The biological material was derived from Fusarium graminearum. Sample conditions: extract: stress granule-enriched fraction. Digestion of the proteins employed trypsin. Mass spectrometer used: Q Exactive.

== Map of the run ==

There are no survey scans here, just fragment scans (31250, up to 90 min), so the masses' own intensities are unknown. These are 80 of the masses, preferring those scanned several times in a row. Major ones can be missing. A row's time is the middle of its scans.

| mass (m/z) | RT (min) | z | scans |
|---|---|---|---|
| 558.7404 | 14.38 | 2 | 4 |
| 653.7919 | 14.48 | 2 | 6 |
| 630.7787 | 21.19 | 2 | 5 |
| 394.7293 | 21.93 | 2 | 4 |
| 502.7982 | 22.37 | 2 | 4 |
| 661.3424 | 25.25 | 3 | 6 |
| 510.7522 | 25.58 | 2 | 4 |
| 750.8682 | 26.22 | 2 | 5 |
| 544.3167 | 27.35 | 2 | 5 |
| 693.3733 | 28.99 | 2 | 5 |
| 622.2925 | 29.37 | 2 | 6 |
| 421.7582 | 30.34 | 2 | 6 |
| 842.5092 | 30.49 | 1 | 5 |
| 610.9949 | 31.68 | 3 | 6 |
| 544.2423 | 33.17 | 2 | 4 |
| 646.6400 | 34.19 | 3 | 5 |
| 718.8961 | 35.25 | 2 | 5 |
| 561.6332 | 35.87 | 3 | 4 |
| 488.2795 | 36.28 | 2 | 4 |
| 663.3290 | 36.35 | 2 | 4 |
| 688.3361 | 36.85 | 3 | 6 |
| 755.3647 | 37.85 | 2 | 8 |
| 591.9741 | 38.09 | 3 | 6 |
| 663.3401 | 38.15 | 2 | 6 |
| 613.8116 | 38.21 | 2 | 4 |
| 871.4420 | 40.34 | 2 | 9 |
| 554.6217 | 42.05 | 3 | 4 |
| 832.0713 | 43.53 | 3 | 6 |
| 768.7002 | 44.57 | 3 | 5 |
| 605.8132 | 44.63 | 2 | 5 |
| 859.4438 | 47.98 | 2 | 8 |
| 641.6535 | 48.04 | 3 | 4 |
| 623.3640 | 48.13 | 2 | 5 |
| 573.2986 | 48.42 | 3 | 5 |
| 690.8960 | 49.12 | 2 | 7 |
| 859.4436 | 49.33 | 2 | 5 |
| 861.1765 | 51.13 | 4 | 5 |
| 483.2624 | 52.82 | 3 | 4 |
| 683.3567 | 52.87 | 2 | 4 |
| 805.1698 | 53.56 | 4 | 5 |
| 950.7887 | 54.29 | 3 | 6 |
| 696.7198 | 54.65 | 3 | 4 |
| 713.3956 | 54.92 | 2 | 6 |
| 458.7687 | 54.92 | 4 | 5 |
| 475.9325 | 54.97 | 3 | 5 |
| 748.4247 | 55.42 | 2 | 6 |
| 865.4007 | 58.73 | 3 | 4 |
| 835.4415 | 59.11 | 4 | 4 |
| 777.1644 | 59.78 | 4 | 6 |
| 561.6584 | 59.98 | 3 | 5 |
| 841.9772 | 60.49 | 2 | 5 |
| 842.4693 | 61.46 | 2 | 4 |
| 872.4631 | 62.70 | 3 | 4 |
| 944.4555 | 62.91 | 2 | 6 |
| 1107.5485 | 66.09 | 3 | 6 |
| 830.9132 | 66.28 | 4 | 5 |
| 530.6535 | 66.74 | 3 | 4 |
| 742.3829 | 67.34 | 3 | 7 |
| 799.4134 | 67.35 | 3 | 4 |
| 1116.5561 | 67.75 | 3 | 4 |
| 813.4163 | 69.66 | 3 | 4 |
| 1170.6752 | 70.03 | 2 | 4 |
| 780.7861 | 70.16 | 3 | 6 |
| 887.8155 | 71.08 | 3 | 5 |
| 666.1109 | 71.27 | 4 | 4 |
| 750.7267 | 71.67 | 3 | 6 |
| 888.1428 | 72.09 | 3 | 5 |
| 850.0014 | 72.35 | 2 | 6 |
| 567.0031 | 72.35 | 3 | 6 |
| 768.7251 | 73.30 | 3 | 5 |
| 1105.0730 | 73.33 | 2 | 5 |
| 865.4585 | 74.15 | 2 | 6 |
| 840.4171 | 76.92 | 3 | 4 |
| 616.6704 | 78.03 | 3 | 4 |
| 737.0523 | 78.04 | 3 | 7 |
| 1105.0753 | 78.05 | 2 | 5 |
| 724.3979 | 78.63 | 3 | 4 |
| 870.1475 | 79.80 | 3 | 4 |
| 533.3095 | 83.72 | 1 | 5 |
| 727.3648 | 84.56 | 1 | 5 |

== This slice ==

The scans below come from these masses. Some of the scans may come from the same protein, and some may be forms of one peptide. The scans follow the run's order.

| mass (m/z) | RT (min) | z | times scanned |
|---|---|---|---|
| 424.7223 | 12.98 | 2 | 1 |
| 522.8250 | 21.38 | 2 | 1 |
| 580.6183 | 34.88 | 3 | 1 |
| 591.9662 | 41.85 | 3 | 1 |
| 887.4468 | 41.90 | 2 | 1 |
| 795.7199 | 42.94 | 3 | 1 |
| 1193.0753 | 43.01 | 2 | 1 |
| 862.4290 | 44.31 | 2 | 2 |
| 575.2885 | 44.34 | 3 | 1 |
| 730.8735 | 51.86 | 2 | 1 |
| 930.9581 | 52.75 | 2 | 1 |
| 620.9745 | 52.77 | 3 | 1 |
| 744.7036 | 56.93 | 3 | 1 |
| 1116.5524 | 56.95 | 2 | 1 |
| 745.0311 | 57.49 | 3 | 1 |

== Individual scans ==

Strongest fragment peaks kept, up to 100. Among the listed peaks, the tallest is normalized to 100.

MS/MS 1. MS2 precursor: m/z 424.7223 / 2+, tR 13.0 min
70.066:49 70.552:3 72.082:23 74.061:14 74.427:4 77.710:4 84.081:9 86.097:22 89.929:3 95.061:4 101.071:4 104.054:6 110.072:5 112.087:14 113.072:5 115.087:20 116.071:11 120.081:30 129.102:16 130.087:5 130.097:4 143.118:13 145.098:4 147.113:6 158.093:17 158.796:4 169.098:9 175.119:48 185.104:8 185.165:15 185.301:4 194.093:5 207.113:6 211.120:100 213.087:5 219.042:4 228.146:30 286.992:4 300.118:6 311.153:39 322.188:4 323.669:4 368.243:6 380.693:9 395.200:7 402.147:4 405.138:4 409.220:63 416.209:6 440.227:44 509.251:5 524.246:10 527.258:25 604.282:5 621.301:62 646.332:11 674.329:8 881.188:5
Possible sequences:
1) ARPDSFR | very high
Labelled peaks: 70.066 -> imm P, 112.087 -> imm R-NH3, 120.081 -> imm F, 158.093 -> y1-NH3+, 175.119 -> y1+, 211.120 -> b2-NH3+, 213.087 -> int. PD, 228.146 -> b2+, 300.118 -> int. PDS, 311.153 -> y5++, 322.188 -> y2+, 380.693 -> y6-NH3++, 409.220 -> y3+, 416.209 -> prec-NH3++, 440.227 -> b4+, 509.251 -> b5-H2O+, 524.246 -> y4+, 527.258 -> b5+, 621.301 -> y5+, 646.332 -> a6+, 674.329 -> b6+

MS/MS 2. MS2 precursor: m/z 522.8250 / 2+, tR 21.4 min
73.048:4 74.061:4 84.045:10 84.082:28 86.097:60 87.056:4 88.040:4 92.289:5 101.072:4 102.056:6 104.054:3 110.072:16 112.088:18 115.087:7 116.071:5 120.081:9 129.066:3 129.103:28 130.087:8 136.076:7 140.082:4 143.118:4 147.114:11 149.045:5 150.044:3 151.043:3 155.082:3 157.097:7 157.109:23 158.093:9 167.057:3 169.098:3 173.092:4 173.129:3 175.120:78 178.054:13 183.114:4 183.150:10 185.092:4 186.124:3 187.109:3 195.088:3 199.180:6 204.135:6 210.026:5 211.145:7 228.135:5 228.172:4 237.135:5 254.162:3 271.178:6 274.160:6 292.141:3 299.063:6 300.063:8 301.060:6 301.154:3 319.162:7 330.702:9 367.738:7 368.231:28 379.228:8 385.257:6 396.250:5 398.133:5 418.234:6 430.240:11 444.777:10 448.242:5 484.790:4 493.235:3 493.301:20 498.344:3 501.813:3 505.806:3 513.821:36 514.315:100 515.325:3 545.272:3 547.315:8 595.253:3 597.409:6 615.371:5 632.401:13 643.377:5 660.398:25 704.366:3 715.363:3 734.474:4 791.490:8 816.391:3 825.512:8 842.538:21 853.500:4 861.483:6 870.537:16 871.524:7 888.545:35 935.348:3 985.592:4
Possible sequences:
1) RPGHVLPLR | very high
Labelled peaks: 86.097 -> imm L/I, 110.072 -> imm H, 112.088 -> imm R-NH3, 155.082 -> int. PG, 157.109 -> y1-H2O+, 158.093 -> y1-NH3+, 175.120 -> y1+, 183.150 -> int. LP-CO, 195.088 -> int. GH, 211.145 -> int. LP, 237.135 -> b2-NH3+, 254.162 -> b2+, 271.178 -> y2-NH3+, 274.160 -> b5++, 292.141 -> int. PGH, 330.702 -> b6++, 367.738 -> y6++, 368.231 -> y3-NH3+, 379.228 -> b7++, 385.257 -> y3+, 396.250 -> y7++, 444.777 -> y8++, 448.242 -> b4+, 498.344 -> y4+, 513.821 -> prec-H2O++, 514.315 -> prec-NH3++, 547.315 -> b5+, 597.409 -> y5+, 632.401 -> a6+, 643.377 -> b6-NH3+, 660.398 -> b6+, 734.474 -> y6+, 791.490 -> y7+, 842.538 -> a8+, 853.500 -> b8-NH3+, 870.537 -> b8+, 871.524 -> y8-NH3+, 888.545 -> y8+

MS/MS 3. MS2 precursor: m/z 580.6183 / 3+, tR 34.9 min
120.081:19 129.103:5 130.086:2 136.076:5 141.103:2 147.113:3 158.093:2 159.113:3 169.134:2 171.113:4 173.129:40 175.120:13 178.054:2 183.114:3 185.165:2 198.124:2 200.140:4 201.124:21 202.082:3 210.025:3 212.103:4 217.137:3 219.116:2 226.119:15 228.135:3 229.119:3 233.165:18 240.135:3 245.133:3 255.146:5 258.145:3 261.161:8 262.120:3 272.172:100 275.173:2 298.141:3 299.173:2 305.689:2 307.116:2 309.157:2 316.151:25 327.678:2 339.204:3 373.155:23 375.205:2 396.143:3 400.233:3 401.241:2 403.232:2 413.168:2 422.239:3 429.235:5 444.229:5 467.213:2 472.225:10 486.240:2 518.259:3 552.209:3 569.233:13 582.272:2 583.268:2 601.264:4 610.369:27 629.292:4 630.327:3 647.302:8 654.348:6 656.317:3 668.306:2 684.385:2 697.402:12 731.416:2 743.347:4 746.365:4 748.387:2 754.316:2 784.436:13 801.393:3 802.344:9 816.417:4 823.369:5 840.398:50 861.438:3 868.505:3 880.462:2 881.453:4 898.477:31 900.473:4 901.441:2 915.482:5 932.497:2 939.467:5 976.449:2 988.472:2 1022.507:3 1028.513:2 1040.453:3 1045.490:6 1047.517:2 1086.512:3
Possible sequences:
1) SLDLPQM(ox)VPNNQDPR | very high
Labelled peaks: 158.093 -> y1-NH3+, 173.129 -> a2+, 175.120 -> y1+, 183.114 -> b2-H2O+, 198.124 -> int. PQ-CO, 201.124 -> b2+, 212.103 -> int. PN, 226.119 -> int. PQ, 229.119 -> int. LD, 255.146 -> y2-NH3+, 272.172 -> y2+, 298.141 -> b3-H2O+, 316.151 -> b3+, 339.204 -> int. LPQ, 373.155 -> int. PQM(ox), 401.241 -> a4+, 429.235 -> b4+, 472.225 -> int. PQM(ox)V, 486.240 -> int. LPQM(ox), 569.233 -> int. PNNQD, 647.302 -> y11-H2O++, 654.348 -> b6+, 656.317 -> y11++, 743.347 -> y6+, 823.369 -> y7-NH3+, 840.398 -> y7+, 939.467 -> y8+, 1022.507 -> y9-CH4SO+, 1086.512 -> y9+

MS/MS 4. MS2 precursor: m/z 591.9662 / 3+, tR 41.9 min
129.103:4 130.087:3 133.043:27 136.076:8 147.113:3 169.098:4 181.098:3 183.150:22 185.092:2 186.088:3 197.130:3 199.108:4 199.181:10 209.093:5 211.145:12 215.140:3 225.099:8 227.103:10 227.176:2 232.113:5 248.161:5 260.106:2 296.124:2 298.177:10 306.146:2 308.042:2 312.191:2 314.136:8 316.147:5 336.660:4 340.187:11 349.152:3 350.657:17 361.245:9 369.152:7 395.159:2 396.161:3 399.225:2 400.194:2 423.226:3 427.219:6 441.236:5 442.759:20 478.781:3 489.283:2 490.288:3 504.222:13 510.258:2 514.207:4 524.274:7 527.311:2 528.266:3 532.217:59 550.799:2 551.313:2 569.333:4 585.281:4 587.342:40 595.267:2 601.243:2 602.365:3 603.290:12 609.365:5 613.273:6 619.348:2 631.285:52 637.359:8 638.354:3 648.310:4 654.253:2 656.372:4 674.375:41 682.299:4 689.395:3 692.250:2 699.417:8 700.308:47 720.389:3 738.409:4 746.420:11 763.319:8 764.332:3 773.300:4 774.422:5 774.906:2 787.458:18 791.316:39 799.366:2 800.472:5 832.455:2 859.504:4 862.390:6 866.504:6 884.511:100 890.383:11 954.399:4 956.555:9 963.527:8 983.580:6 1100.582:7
Possible sequences:
1) HSSGYVC(cam)VPLSPELTK | very high
Labelled peaks: 129.103 -> y1-H2O+, 130.087 -> y1-NH3+, 133.043 -> imm C(cam), 136.076 -> imm Y, 147.113 -> y1+, 183.150 -> int. PL-CO, 185.092 -> int. SP, 197.130 -> int. VP, 199.108 -> int. PE-CO, 209.093 -> int. PE-H2O, 211.145 -> int. PL, 215.140 -> int. LT, 225.099 -> b2+, 227.103 -> int. PE, 232.113 -> int. VC(cam)-CO, 248.161 -> y2+, 260.106 -> int. VC(cam), 296.124 -> int. SPE-H2O, 298.177 -> int. PLS, 314.136 -> int. SPE, 316.147 -> b6++, 340.187 -> int. PEL, 361.245 -> y3+, 369.152 -> b4+, 395.159 -> int. SSGY, 396.161 -> b7++, 427.219 -> int. LSPE, 441.236 -> int. PELT, 442.759 -> y8++, 490.288 -> y4+, 504.222 -> a5+, 514.207 -> b5-H2O+, 524.274 -> int. PLSPE, 532.217 -> b5+, 569.333 -> y5-H2O+, 585.281 -> b11-H2O++, 587.342 -> y5+, 603.290 -> a6+, 613.273 -> b6-H2O+, 631.285 -> b6+, 637.359 -> int. PLSPEL, 674.375 -> y6+, 763.319 -> a7+, 773.300 -> b7-H2O+, 787.458 -> y7+, 791.316 -> b7+, 862.390 -> a8+, 866.504 -> y8-H2O+, 884.511 -> y8+, 890.383 -> b8+, 983.580 -> y9+
Likely also present: LIGQYVHYTPVLTNR (3+), giving 227.176 -> b2+, 602.365 -> y5+, 699.417 -> y6+, 963.527 -> y8+, 1100.582 -> y9+

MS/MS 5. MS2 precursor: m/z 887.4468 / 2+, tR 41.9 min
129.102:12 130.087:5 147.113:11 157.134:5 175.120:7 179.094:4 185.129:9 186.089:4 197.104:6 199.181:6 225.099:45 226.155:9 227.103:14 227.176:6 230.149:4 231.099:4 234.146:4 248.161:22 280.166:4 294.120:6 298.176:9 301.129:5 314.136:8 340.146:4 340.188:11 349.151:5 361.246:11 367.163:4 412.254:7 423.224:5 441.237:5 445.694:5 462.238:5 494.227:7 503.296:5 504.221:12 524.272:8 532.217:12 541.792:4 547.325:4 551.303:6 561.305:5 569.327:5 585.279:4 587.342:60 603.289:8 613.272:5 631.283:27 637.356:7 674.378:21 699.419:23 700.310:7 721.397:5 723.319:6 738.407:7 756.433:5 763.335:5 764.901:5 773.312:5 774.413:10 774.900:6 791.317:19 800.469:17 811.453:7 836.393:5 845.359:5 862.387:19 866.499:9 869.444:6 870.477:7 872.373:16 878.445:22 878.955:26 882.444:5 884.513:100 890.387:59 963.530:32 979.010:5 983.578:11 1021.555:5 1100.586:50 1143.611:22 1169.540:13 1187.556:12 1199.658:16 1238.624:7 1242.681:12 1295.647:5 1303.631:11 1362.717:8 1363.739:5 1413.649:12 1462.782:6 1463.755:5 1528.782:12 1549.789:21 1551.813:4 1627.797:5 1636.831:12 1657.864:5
Same neutral mass as scan 4, at another charge and at about the same time. The peaks in common include scan 4's b8+, y1+, y2+, y3+, y5+, y6+, y8+ and y9+.
Possible sequences:
1) HSSGYVC(cam)VPLSPELTK | very high
Labelled peaks: 129.102 -> y1-H2O+, 130.087 -> y1-NH3+, 147.113 -> y1+, 197.104 -> a2+, 225.099 -> b2+, 227.103 -> int. PE, 230.149 -> y2-H2O+, 248.161 -> y2+, 280.166 -> int. PLS-H2O, 294.120 -> b3-H2O+, 298.176 -> int. PLS, 314.136 -> int. SPE, 340.188 -> int. PEL, 361.246 -> y3+, 441.237 -> int. PELT, 445.694 -> b8++, 494.227 -> b9++, 504.221 -> a5+, 524.272 -> int. PLSPE, 532.217 -> b5+, 569.327 -> y5-H2O+, 585.279 -> b11-H2O++, 587.342 -> y5+, 603.289 -> a6+, 613.272 -> b6-H2O+, 631.283 -> b6+, 637.356 -> int. PLSPEL, 674.378 -> y6+, 773.312 -> b7-H2O+, 791.317 -> b7+, 862.387 -> a8+, 866.499 -> y8-H2O+, 872.373 -> b8-H2O+, 878.445 -> prec-H2O++, 884.513 -> y8+, 890.387 -> b8+, 983.578 -> y9+, 1143.611 -> y10+, 1169.540 -> b11-H2O+, 1187.556 -> b11+, 1242.681 -> y11+, 1413.649 -> b13+, 1549.789 -> y14+, 1627.797 -> b15+, 1636.831 -> y15+

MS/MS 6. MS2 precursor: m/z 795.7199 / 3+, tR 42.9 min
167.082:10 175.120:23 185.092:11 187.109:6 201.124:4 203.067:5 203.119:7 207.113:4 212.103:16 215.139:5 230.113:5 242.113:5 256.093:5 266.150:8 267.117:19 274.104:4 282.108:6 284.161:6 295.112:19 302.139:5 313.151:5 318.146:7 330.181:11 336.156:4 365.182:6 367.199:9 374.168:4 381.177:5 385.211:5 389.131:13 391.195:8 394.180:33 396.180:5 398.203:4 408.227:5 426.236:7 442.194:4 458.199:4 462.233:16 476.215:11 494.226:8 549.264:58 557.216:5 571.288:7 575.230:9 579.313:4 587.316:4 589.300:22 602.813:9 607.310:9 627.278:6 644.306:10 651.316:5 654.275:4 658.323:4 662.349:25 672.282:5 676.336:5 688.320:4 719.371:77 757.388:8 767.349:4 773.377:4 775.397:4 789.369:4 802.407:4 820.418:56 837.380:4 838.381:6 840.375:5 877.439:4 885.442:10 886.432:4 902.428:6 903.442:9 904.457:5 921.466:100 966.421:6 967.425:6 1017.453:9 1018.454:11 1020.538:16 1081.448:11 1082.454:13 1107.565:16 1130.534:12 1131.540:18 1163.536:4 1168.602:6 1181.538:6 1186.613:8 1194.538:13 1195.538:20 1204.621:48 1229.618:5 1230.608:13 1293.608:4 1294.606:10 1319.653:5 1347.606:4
Possible sequences:
1) GTAYTISVDSADPSVTTGISATDR | very high
Labelled peaks: 167.082 -> int. PS-H2O, 175.120 -> y1+, 185.092 -> int. PS, 187.109 -> int. SV, 201.124 -> int. IS, 203.067 -> int. DS, 212.103 -> b3-H2O+, 215.139 -> int. TI, 230.113 -> b3+, 256.093 -> int. DSA-H2O, 266.150 -> int. PSV-H2O, 274.104 -> int. DSA, 284.161 -> int. PSV, 318.146 -> int. TAY-H2O, 336.156 -> int. TAY, 374.168 -> y3-NH3+, 385.211 -> int. PSVT, 389.131 -> int. DSAD, 391.195 -> y3+, 462.233 -> y4+, 476.215 -> b5-H2O+, 494.226 -> b5+, 549.264 -> y5+, 579.313 -> a6+, 589.300 -> b6-H2O+, 602.813 -> y12++, 607.310 -> b6+, 651.316 -> y13-H2O++, 662.349 -> y6+, 676.336 -> b7-H2O+, 719.371 -> y7+, 775.397 -> b8-H2O+, 802.407 -> y8-H2O+, 820.418 -> y8+, 921.466 -> y9+, 1020.538 -> y10+, 1107.565 -> y11+, 1163.536 -> b12-H2O+, 1181.538 -> b12+, 1186.613 -> y12-H2O+, 1204.621 -> y12+, 1319.653 -> y13+, 1347.606 -> b14-H2O+
Likely also present: M(ox)FVLDEADEM(ox)LSR (2+), giving 295.112 -> b2+, 394.180 -> b3+, 837.380 -> y7+, 966.421 -> y8+, 1081.448 -> y9+, 1194.538 -> y10+, 1293.608 -> y11+

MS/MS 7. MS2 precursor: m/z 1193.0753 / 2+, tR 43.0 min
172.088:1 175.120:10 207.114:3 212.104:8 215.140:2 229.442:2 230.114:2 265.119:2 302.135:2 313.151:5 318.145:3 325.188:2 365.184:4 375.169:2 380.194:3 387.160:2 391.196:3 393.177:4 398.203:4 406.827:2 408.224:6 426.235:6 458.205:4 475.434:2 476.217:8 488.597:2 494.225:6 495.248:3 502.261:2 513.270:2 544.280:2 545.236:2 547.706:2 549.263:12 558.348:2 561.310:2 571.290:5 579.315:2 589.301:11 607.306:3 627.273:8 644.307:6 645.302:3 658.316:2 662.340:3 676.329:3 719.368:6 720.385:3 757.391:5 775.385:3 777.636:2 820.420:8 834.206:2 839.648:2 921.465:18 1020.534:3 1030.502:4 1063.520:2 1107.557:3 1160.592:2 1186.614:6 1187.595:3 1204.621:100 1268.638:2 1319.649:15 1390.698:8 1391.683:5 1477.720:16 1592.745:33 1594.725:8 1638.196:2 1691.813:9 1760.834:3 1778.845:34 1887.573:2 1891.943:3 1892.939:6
Same neutral mass as scan 6, at another charge and at about the same time. Recurring here: scan 6's y6+, y7+, y8+, y9+, y10+, y11+, y12+ and y13+.
Possible sequences:
1) GTAYTISVDSADPSVTTGISATDR | very high
Labelled peaks: 175.120 -> y1+, 212.104 -> b3-H2O+, 215.140 -> int. TI, 230.114 -> b3+, 265.119 -> int. YT, 302.135 -> int. SVD, 365.184 -> a4+, 375.169 -> b4-H2O+, 391.196 -> y3+, 393.177 -> b4+, 476.217 -> b5-H2O+, 494.225 -> b5+, 549.263 -> y5+, 579.315 -> a6+, 589.301 -> b6-H2O+, 607.306 -> b6+, 662.340 -> y6+, 676.329 -> b7-H2O+, 719.368 -> y7+, 820.420 -> y8+, 921.465 -> y9+, 1020.534 -> y10+, 1107.557 -> y11+, 1186.614 -> y12-H2O+, 1187.595 -> y12-NH3+, 1204.621 -> y12+, 1319.649 -> y13+, 1390.698 -> y14+, 1477.720 -> y15+, 1592.745 -> y16+, 1691.813 -> y17+, 1760.834 -> y18-H2O+, 1778.845 -> y18+, 1891.943 -> y19+, 1892.939 -> y19+ isotope

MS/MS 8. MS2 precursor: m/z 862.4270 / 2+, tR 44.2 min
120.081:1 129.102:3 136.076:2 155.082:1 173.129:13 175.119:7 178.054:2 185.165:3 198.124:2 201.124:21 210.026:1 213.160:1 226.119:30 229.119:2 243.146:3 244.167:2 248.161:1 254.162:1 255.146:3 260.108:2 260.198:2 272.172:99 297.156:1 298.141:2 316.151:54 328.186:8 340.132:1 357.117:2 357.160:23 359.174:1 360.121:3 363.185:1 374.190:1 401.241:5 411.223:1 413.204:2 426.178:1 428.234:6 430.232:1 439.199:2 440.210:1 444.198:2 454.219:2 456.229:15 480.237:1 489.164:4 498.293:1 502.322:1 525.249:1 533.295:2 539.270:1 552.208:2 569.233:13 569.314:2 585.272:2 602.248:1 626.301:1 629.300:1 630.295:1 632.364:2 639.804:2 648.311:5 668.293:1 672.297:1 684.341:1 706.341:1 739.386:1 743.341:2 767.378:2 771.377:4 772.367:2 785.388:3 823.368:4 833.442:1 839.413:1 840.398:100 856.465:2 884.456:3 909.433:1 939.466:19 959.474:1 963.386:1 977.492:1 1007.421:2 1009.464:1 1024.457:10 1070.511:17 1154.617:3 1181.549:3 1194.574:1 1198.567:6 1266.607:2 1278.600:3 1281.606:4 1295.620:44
Relative to scan 3, this peptide measures about 15.99 Da lighter. Recurring here: that scan's b2+, b3+, y1+, y2+, y6+, y7+ and y8+. Shifted by that mass, divided by the ion's charge: scan 3's y9+ to 1070.511, y11++ to 648.311.
Possible sequences:
1) SLDLPQMVPNNQDPR | very high
Labelled peaks: 173.129 -> a2+, 175.119 -> y1+, 198.124 -> int. PQ-CO, 201.124 -> b2+, 226.119 -> int. PQ, 229.119 -> int. LD, 254.162 -> y2-H2O+, 255.146 -> y2-NH3+, 260.108 -> int. QM, 272.172 -> y2+, 298.141 -> b3-H2O+, 316.151 -> b3+, 357.160 -> int. PQM, 359.174 -> int. QMV, 411.223 -> b4-H2O+, 456.229 -> int. PQMV, 569.233 -> int. PNNQD, 629.300 -> y5+, 639.804 -> y11-NH3++, 648.311 -> y11++, 743.341 -> y6+, 767.378 -> b7-H2O+, 785.388 -> b7+, 823.368 -> y7-NH3+, 840.398 -> y7+, 856.465 -> a8+, 884.456 -> b8+, 939.466 -> y8+, 1070.511 -> y9+, 1181.549 -> y10-NH3+, 1198.567 -> y10+, 1278.600 -> y11-NH3+, 1295.620 -> y11+

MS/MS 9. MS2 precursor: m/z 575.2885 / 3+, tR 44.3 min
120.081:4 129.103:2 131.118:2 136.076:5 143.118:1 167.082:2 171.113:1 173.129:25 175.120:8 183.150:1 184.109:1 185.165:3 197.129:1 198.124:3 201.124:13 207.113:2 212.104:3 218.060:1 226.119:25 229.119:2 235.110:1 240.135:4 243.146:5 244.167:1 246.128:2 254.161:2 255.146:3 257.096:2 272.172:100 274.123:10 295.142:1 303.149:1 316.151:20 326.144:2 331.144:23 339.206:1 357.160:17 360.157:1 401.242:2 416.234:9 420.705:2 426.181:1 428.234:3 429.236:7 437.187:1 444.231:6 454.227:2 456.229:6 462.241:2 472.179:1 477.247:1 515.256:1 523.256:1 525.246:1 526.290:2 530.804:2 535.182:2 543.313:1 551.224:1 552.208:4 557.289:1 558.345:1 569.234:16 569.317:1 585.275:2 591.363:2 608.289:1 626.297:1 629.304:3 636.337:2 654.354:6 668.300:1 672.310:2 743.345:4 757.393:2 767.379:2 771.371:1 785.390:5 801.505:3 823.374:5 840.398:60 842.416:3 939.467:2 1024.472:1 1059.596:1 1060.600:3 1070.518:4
The same neutral mass as scan 8, in a different charge state and at about the same time. Recurring here: that scan's b7+, y1+, y2+, y5+, y6+, y7+, y8+ and y9+.
Possible sequences:
1) SLDLPQMVPNNQDPR | very high
Labelled peaks: 173.129 -> a2+, 175.120 -> y1+, 184.109 -> int. PN-CO, 197.129 -> int. VP, 198.124 -> int. PQ-CO, 201.124 -> b2+, 212.104 -> int. PN, 226.119 -> int. PQ, 229.119 -> int. LD, 254.161 -> y2-H2O+, 255.146 -> y2-NH3+, 272.172 -> y2+, 316.151 -> b3+, 326.144 -> int. PNN, 339.206 -> int. LPQ, 357.160 -> int. PQM, 401.242 -> a4+, 420.705 -> y7++, 429.236 -> b4+, 456.229 -> int. PQMV, 472.179 -> int. NNQD, 515.256 -> y4+, 526.290 -> b5+, 569.234 -> int. PNNQD, 629.304 -> y5+, 636.337 -> b6-H2O+, 654.354 -> b6+, 743.345 -> y6+, 757.393 -> a7+, 767.379 -> b7-H2O+, 785.390 -> b7+, 823.374 -> y7-NH3+, 840.398 -> y7+, 939.467 -> y8+, 1070.518 -> y9+

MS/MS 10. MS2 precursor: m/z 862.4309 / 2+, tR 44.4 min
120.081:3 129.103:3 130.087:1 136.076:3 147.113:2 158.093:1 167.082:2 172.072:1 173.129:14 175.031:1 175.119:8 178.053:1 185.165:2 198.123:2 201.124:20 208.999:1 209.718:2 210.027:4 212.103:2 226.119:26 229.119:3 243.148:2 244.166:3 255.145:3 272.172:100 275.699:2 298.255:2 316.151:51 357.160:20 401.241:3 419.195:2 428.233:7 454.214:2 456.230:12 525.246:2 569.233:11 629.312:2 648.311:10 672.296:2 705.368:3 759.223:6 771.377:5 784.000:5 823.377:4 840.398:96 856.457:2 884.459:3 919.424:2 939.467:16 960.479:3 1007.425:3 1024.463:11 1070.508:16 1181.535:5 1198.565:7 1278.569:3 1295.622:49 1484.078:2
Same neutral mass as scan 9, at another charge and at about the same time. The peaks in common include that scan's b2+, b3+, y1+, y2+, y7+, y8+ and y9+.
Possible sequences:
1) SLDLPQMVPNNQDPR | high
Labelled peaks: 158.093 -> y1-NH3+, 173.129 -> a2+, 175.119 -> y1+, 198.123 -> int. PQ-CO, 201.124 -> b2+, 212.103 -> int. PN, 226.119 -> int. PQ, 229.119 -> int. LD, 255.145 -> y2-NH3+, 272.172 -> y2+, 316.151 -> b3+, 357.160 -> int. PQM, 456.230 -> int. PQMV, 569.233 -> int. PNNQD, 648.311 -> y11++, 823.377 -> y7-NH3+, 840.398 -> y7+, 856.457 -> a8+, 884.459 -> b8+, 939.467 -> y8+, 1070.508 -> y9+, 1181.535 -> y10-NH3+, 1198.565 -> y10+, 1295.622 -> y11+

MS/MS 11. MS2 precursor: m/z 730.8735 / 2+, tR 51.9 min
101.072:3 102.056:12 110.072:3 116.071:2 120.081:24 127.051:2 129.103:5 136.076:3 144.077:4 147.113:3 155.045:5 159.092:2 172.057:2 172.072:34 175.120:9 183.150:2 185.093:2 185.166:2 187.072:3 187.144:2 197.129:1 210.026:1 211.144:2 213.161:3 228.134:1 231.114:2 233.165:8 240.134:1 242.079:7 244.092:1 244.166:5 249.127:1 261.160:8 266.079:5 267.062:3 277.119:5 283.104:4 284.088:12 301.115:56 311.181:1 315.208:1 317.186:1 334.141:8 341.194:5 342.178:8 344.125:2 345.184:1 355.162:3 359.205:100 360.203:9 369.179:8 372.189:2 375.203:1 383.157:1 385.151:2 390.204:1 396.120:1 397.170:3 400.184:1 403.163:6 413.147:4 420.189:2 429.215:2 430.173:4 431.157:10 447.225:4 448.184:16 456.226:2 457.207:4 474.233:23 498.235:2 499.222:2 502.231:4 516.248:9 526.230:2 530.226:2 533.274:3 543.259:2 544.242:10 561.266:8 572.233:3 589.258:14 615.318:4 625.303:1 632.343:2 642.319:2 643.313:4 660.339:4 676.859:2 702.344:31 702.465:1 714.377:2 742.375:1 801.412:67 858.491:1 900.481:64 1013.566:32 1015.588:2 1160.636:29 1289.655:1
Possible sequences:
1) NGEFLVVLDDPSR | very high
Labelled peaks: 102.056 -> imm E, 120.081 -> imm F, 144.077 -> a2+, 155.045 -> b2-NH3+, 172.072 -> b2+, 175.120 -> y1+, 185.093 -> int. PS, 185.166 -> int. LV-CO, 187.072 -> int. GE, 213.161 -> int. LV, 233.165 -> int. FL-CO, 261.160 -> int. FL, 277.119 -> int. EF, 283.104 -> b3-H2O+, 284.088 -> b3-NH3+, 301.115 -> b3+, 334.141 -> int. GEF, 341.194 -> y3-H2O+, 342.178 -> y3-NH3+, 359.205 -> y3+, 390.204 -> int. EFL, 420.189 -> a4+, 430.173 -> b4-H2O+, 431.157 -> b4-NH3+, 447.225 -> int. GEFL, 448.184 -> b4+, 456.226 -> y4-H2O+, 457.207 -> y4-NH3+, 474.233 -> y4+, 533.274 -> a5+, 543.259 -> b5-H2O+, 544.242 -> b5-NH3+, 561.266 -> b5+, 572.233 -> y5-NH3+, 589.258 -> y5+, 632.343 -> a6+, 643.313 -> b6-NH3+, 660.339 -> b6+, 702.344 -> y6+, 742.375 -> b7-NH3+, 801.412 -> y7+, 900.481 -> y8+, 1013.566 -> y9+, 1160.636 -> y10+

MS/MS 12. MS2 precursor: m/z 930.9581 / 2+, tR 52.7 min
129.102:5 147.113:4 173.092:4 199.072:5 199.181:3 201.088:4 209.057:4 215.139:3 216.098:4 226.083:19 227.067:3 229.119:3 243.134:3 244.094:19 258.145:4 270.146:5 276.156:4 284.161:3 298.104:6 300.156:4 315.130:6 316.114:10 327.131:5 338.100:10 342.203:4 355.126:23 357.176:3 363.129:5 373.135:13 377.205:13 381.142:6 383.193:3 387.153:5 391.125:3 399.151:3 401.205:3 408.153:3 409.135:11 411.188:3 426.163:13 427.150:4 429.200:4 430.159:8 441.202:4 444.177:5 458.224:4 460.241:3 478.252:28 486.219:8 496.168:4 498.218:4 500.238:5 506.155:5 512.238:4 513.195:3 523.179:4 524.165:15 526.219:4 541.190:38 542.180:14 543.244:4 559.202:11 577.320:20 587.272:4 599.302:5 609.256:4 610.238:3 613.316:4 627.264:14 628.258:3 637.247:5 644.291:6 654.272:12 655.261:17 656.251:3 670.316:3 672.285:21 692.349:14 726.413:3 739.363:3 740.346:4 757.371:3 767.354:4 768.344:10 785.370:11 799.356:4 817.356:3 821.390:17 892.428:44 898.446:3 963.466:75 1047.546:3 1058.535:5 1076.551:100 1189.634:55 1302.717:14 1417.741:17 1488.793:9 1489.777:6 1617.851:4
Possible sequences:
1) ENEADLIIAAEDVTTEK | very high
Labelled peaks: 129.102 -> y1-H2O+, 147.113 -> y1+, 173.092 -> int. EA-CO, 201.088 -> int. EA, 216.098 -> a2+, 226.083 -> b2-H2O+, 227.067 -> b2-NH3+, 229.119 -> int. DL, 244.094 -> b2+, 258.145 -> y2-H2O+, 276.156 -> y2+, 298.104 -> int. EAD-H2O, 300.156 -> int. ADL, 315.130 -> int. NEA, 316.114 -> int. EAD, 342.203 -> int. DLI, 355.126 -> b3-H2O+, 373.135 -> b3+, 377.205 -> y3+, 387.153 -> int. AAED, 426.163 -> b4-H2O+, 427.150 -> b4-NH3+, 429.200 -> int. EADL, 430.159 -> int. NEAD, 444.177 -> b4+, 460.241 -> y4-H2O+, 478.252 -> y4+, 541.190 -> b5-H2O+, 542.180 -> b5-NH3+, 559.202 -> b5+, 577.320 -> y5+, 644.291 -> a6+, 654.272 -> b6-H2O+, 655.261 -> b6-NH3+, 672.285 -> b6+, 692.349 -> y6+, 757.371 -> a7+, 767.354 -> b7-H2O+, 768.344 -> b7-NH3+, 785.370 -> b7+, 821.390 -> y7+, 892.428 -> y8+, 898.446 -> b8+, 963.466 -> y9+, 1058.535 -> y10-H2O+, 1076.551 -> y10+, 1189.634 -> y11+, 1302.717 -> y12+, 1417.741 -> y13+, 1488.793 -> y14+

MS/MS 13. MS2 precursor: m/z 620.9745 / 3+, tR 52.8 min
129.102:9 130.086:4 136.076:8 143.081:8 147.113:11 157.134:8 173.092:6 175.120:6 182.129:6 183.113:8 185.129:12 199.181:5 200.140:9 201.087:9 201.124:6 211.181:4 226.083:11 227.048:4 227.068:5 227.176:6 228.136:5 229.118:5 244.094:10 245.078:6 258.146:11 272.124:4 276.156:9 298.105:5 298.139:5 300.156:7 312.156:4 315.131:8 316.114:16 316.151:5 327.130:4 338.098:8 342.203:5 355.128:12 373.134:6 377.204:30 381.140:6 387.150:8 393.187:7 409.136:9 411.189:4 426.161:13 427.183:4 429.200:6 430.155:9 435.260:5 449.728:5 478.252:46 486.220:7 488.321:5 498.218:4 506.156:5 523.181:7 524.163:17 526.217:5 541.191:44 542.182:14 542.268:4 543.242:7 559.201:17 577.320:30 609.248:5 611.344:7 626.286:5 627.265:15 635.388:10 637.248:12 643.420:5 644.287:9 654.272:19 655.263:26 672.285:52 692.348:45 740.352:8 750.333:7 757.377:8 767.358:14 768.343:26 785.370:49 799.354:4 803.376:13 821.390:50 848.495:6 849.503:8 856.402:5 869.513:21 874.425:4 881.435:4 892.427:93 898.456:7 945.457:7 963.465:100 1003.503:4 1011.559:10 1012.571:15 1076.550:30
Same neutral mass as scan 12, in a different charge state and at about the same time. Shared peaks include that scan's y3+, y4+, y5+, y6+, y7+, y8+, y9+ and y10+.
Possible sequences:
1) ENEADLIIAAEDVTTEK | very high
Labelled peaks: 129.102 -> y1-H2O+, 130.086 -> y1-NH3+, 143.081 -> int. AA, 147.113 -> y1+, 157.134 -> int. IA-CO, 173.092 -> int. EA-CO, 183.113 -> int. VT-H2O, 185.129 -> int. IA, 199.181 -> int. LI-CO, 201.087 -> int. EA, 201.124 -> int. VT, 226.083 -> b2-H2O+, 227.068 -> b2-NH3+, 227.176 -> int. LI, 229.118 -> int. DL, 244.094 -> b2+, 245.078 -> int. ED, 258.146 -> y2-H2O+, 272.124 -> int. AAE, 276.156 -> y2+, 298.105 -> int. EAD-H2O, 298.139 -> int. DVT-H2O, 300.156 -> int. ADL, 315.131 -> int. NEA, 316.114 -> int. EAD, 316.151 -> int. DVT, 342.203 -> int. DLI, 355.128 -> b3-H2O+, 373.134 -> b3+, 377.204 -> y3+, 387.150 -> int. AAED, 426.161 -> b4-H2O+, 429.200 -> int. EADL, 430.155 -> int. NEAD, 478.252 -> y4+, 541.191 -> b5-H2O+, 559.201 -> b5+, 577.320 -> y5+, 644.287 -> a6+, 654.272 -> b6-H2O+, 655.263 -> b6-NH3+, 672.285 -> b6+, 692.348 -> y6+, 757.377 -> a7+, 767.358 -> b7-H2O+, 768.343 -> b7-NH3+, 785.370 -> b7+, 803.376 -> y7-H2O+, 821.390 -> y7+, 874.425 -> y8-H2O+, 881.435 -> b8-NH3+, 892.427 -> y8+, 898.456 -> b8+, 945.457 -> y9-H2O+, 963.465 -> y9+, 1076.550 -> y10+

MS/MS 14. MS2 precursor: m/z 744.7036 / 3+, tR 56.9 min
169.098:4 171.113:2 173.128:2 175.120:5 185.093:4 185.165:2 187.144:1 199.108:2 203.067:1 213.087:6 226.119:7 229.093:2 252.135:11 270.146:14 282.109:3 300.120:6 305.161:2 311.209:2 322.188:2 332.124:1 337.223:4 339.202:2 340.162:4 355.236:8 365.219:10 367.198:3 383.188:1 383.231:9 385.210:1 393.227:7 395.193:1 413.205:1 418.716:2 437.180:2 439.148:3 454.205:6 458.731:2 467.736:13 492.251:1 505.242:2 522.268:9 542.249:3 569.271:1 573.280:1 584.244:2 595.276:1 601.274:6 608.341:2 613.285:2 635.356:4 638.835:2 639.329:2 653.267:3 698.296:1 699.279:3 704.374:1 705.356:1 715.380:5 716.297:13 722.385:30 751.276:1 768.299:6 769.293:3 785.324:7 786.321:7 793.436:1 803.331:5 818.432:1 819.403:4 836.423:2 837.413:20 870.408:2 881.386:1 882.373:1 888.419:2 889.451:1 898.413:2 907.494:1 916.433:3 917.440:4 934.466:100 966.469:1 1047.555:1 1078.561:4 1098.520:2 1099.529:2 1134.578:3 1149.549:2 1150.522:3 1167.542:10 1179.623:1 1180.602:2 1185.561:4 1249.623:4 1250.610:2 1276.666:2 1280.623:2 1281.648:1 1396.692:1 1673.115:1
Possible sequences:
1) PATIPQNNFDSIPDSIEAFR | very high
Labelled peaks: 169.098 -> b2+, 175.120 -> y1+, 185.093 -> int. PD-CO, 203.067 -> int. DS, 213.087 -> int. PD, 226.119 -> int. PQ, 229.093 -> int. NN, 252.135 -> b3-H2O+, 270.146 -> b3+, 282.109 -> int. PDS-H2O, 300.120 -> int. PDS, 305.161 -> y2-NH3+, 322.188 -> y2+, 339.202 -> int. IPQ, 340.162 -> int. PQN, 355.236 -> a4+, 365.219 -> b4-H2O+, 383.231 -> b4+, 393.227 -> y3+, 413.205 -> int. DSIP, 454.205 -> int. PQNN, 458.731 -> y8-H2O++, 467.736 -> y8++, 505.242 -> y4-NH3+, 522.268 -> y4+, 542.249 -> int. PDSIE, 601.274 -> int. PQNNF, 608.341 -> b6+, 613.285 -> int. PDSIEA, 635.356 -> y5+, 704.374 -> b7-H2O+, 705.356 -> b7-NH3+, 722.385 -> b7+, 819.403 -> b8-NH3+, 836.423 -> b8+, 837.413 -> y7+, 916.433 -> y16-H2O++, 917.440 -> y8-NH3+, 934.466 -> y8+, 966.469 -> b9-NH3+, 1047.555 -> y9+, 1098.520 -> b10+, 1099.529 -> b10+ isotope, 1134.578 -> y10+, 1167.542 -> b11-H2O+, 1185.561 -> b11+, 1249.623 -> y11+, 1280.623 -> b12-H2O+, 1396.692 -> y12+

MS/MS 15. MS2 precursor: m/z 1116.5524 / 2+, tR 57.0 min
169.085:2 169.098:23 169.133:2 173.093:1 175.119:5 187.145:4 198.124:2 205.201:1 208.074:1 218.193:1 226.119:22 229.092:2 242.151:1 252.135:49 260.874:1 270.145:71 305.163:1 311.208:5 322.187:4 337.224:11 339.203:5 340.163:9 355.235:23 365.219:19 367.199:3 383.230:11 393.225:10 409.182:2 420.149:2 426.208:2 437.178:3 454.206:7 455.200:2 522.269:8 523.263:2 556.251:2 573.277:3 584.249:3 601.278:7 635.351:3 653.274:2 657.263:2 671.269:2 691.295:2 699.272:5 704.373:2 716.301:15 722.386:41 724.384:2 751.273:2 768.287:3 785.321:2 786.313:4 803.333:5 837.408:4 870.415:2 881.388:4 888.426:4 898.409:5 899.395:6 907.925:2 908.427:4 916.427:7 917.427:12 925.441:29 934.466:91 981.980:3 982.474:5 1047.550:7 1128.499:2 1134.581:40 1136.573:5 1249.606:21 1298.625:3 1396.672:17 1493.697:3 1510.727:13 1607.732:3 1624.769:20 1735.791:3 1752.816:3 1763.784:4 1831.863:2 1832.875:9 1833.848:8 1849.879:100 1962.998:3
Same neutral mass as scan 14, in a different charge state and at about the same time. The peaks in common include that scan's y4+, y5+, y7+, y8+, y9+, y10+, y11+ and y12+.
Possible sequences:
1) PATIPQNNFDSIPDSIEAFR | very high
Labelled peaks: 169.098 -> b2+, 173.093 -> int. AT, 175.119 -> y1+, 198.124 -> int. PQ-CO, 226.119 -> int. PQ, 229.092 -> int. NN, 242.151 -> a3+, 252.135 -> b3-H2O+, 270.145 -> b3+, 305.163 -> y2-NH3+, 322.187 -> y2+, 339.203 -> int. IPQ, 340.163 -> int. PQN, 355.235 -> a4+, 365.219 -> b4-H2O+, 383.230 -> b4+, 393.225 -> y3+, 454.206 -> int. PQNN, 522.269 -> y4+, 601.278 -> int. PQNNF, 635.351 -> y5+, 704.373 -> b7-H2O+, 716.301 -> int. PQNNFD, 722.386 -> b7+, 837.408 -> y7+, 916.427 -> y16-H2O++, 917.427 -> y8-NH3+, 925.441 -> y16++, 934.466 -> y8+, 981.980 -> y17++, 982.474 -> y17++ isotope, 1047.550 -> y9+, 1134.581 -> y10+, 1249.606 -> y11+, 1298.625 -> b12+, 1396.672 -> y12+, 1493.697 -> b14-NH3+, 1510.727 -> b14+, 1607.732 -> y14-NH3+, 1624.769 -> y14+, 1735.791 -> y15-NH3+, 1752.816 -> y15+, 1831.863 -> y16-H2O+, 1849.879 -> y16+

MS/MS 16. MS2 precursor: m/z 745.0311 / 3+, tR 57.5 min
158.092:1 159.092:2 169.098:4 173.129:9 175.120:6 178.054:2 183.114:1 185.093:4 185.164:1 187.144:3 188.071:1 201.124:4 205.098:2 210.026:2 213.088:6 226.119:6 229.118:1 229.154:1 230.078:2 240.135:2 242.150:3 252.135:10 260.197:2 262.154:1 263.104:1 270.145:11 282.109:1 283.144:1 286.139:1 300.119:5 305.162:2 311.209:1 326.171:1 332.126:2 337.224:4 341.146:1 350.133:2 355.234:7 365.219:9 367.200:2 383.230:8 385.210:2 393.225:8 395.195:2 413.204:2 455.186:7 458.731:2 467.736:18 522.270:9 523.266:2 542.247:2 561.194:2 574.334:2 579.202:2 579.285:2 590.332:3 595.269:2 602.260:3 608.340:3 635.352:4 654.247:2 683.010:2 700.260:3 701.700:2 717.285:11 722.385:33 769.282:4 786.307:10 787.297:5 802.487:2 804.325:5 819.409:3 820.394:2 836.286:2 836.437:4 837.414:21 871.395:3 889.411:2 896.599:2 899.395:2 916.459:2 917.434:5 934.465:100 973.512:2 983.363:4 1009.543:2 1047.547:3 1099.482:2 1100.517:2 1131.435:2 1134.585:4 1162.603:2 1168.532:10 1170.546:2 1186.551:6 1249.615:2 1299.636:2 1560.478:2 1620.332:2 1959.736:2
Possible sequences:
1) PATIPQN(deam)NFDSIPDSIEAFR | low
2) PATIPQNN(deam)FDSIPDSIEAFR | low
The fragments leave the site open.
Labelled peaks, assuming the first: 158.092 -> y1-NH3+, 169.098 -> b2+, 173.129 -> int. SI-CO, 175.120 -> y1+, 183.114 -> int. SI-H2O, 185.093 -> int. PD-CO, 201.124 -> int. SI, 213.088 -> int. PD, 226.119 -> int. PQ, 230.078 -> int. N(deam)N, 242.150 -> a3+, 252.135 -> b3-H2O+, 263.104 -> int. FD, 270.145 -> b3+, 282.109 -> int. PDS-H2O, 300.119 -> int. PDS, 305.162 -> y2-NH3+, 326.171 -> int. IPD, 332.126 -> int. FDS-H2O, 341.146 -> int. PQN(deam), 350.133 -> int. FDS, 355.234 -> a4+, 365.219 -> b4-H2O+, 383.230 -> b4+, 393.225 -> y3+, 413.204 -> int. DSIP, 458.731 -> y8-H2O++, 467.736 -> y8++, 522.270 -> y4+, 542.247 -> int. PDSIE, 590.332 -> b6-H2O+, 602.260 -> int. PQN(deam)NF, 608.340 -> b6+, 635.352 -> y5+, 717.285 -> int. PQN(deam)NFD, 722.385 -> y6+, 819.409 -> b8-H2O+, 820.394 -> b8-NH3+, 837.414 -> b8+, 916.459 -> y8-H2O+, 917.434 -> y8-NH3+, 934.465 -> y8+, 1047.547 -> y9+, 1134.585 -> y10+, 1168.532 -> b11-H2O+, 1186.551 -> b11+, 1249.615 -> y11+, 1299.636 -> b12+

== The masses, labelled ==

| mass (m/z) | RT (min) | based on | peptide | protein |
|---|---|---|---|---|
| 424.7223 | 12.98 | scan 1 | ARPDSFR | 3,4-dihydroxy-2-butanone 4-phosphate synthase (A0A2H3FLK9) |
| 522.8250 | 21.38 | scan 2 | RPGHVLPLR | 3,4-dihydroxy-2-butanone 4-phosphate synthase (A0A2H3FLK9) |
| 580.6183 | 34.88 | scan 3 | SLDLPQM(ox)VPNNQDPR | 3,4-dihydroxy-2-butanone 4-phosphate synthase (A0A2H3FLK9) |
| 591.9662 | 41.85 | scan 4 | HSSGYVC(cam)VPLSPELTK | 3,4-dihydroxy-2-butanone 4-phosphate synthase (A0A2H3FLK9) |
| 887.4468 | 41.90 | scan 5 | HSSGYVC(cam)VPLSPELTK | 3,4-dihydroxy-2-butanone 4-phosphate synthase (A0A2H3FLK9) |
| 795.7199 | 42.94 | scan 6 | GTAYTISVDSADPSVTTGISATDR | 3,4-dihydroxy-2-butanone 4-phosphate synthase (A0A2H3FLK9) |
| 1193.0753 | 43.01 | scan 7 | GTAYTISVDSADPSVTTGISATDR | 3,4-dihydroxy-2-butanone 4-phosphate synthase (A0A2H3FLK9) |
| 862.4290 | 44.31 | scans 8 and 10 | SLDLPQMVPNNQDPR | 3,4-dihydroxy-2-butanone 4-phosphate synthase (A0A2H3FLK9) |
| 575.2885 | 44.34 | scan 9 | SLDLPQMVPNNQDPR | 3,4-dihydroxy-2-butanone 4-phosphate synthase (A0A2H3FLK9) |
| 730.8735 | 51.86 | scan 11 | NGEFLVVLDDPSR | 3,4-dihydroxy-2-butanone 4-phosphate synthase (A0A2H3FLK9) |
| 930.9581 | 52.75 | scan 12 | ENEADLIIAAEDVTTEK | 3,4-dihydroxy-2-butanone 4-phosphate synthase (A0A2H3FLK9) |
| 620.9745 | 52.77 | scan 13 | ENEADLIIAAEDVTTEK | 3,4-dihydroxy-2-butanone 4-phosphate synthase (A0A2H3FLK9) |
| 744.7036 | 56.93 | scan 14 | PATIPQNNFDSIPDSIEAFR | 3,4-dihydroxy-2-butanone 4-phosphate synthase (A0A2H3FLK9) |
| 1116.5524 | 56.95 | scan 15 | PATIPQNNFDSIPDSIEAFR | 3,4-dihydroxy-2-butanone 4-phosphate synthase (A0A2H3FLK9) |
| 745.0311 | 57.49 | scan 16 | PATIPQN(deam)NFDSIPDSIEAFR (site uncertain) | 3,4-dihydroxy-2-butanone 4-phosphate synthase (A0A2H3FLK9) |

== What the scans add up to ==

- Scans 1, 2, 3, 4, 5, 6, 7, 8, 9, 10, 11, 12, 13, 14, 15 and 16: 8 peptides of 3,4-dihydroxy-2-butanone 4-phosphate synthase (FUG_LOCUS693, A0A2H3FLK9, Gibberella zeae). These scans cover residues 2-51, 58-112 and 124-139 of its 235 residues.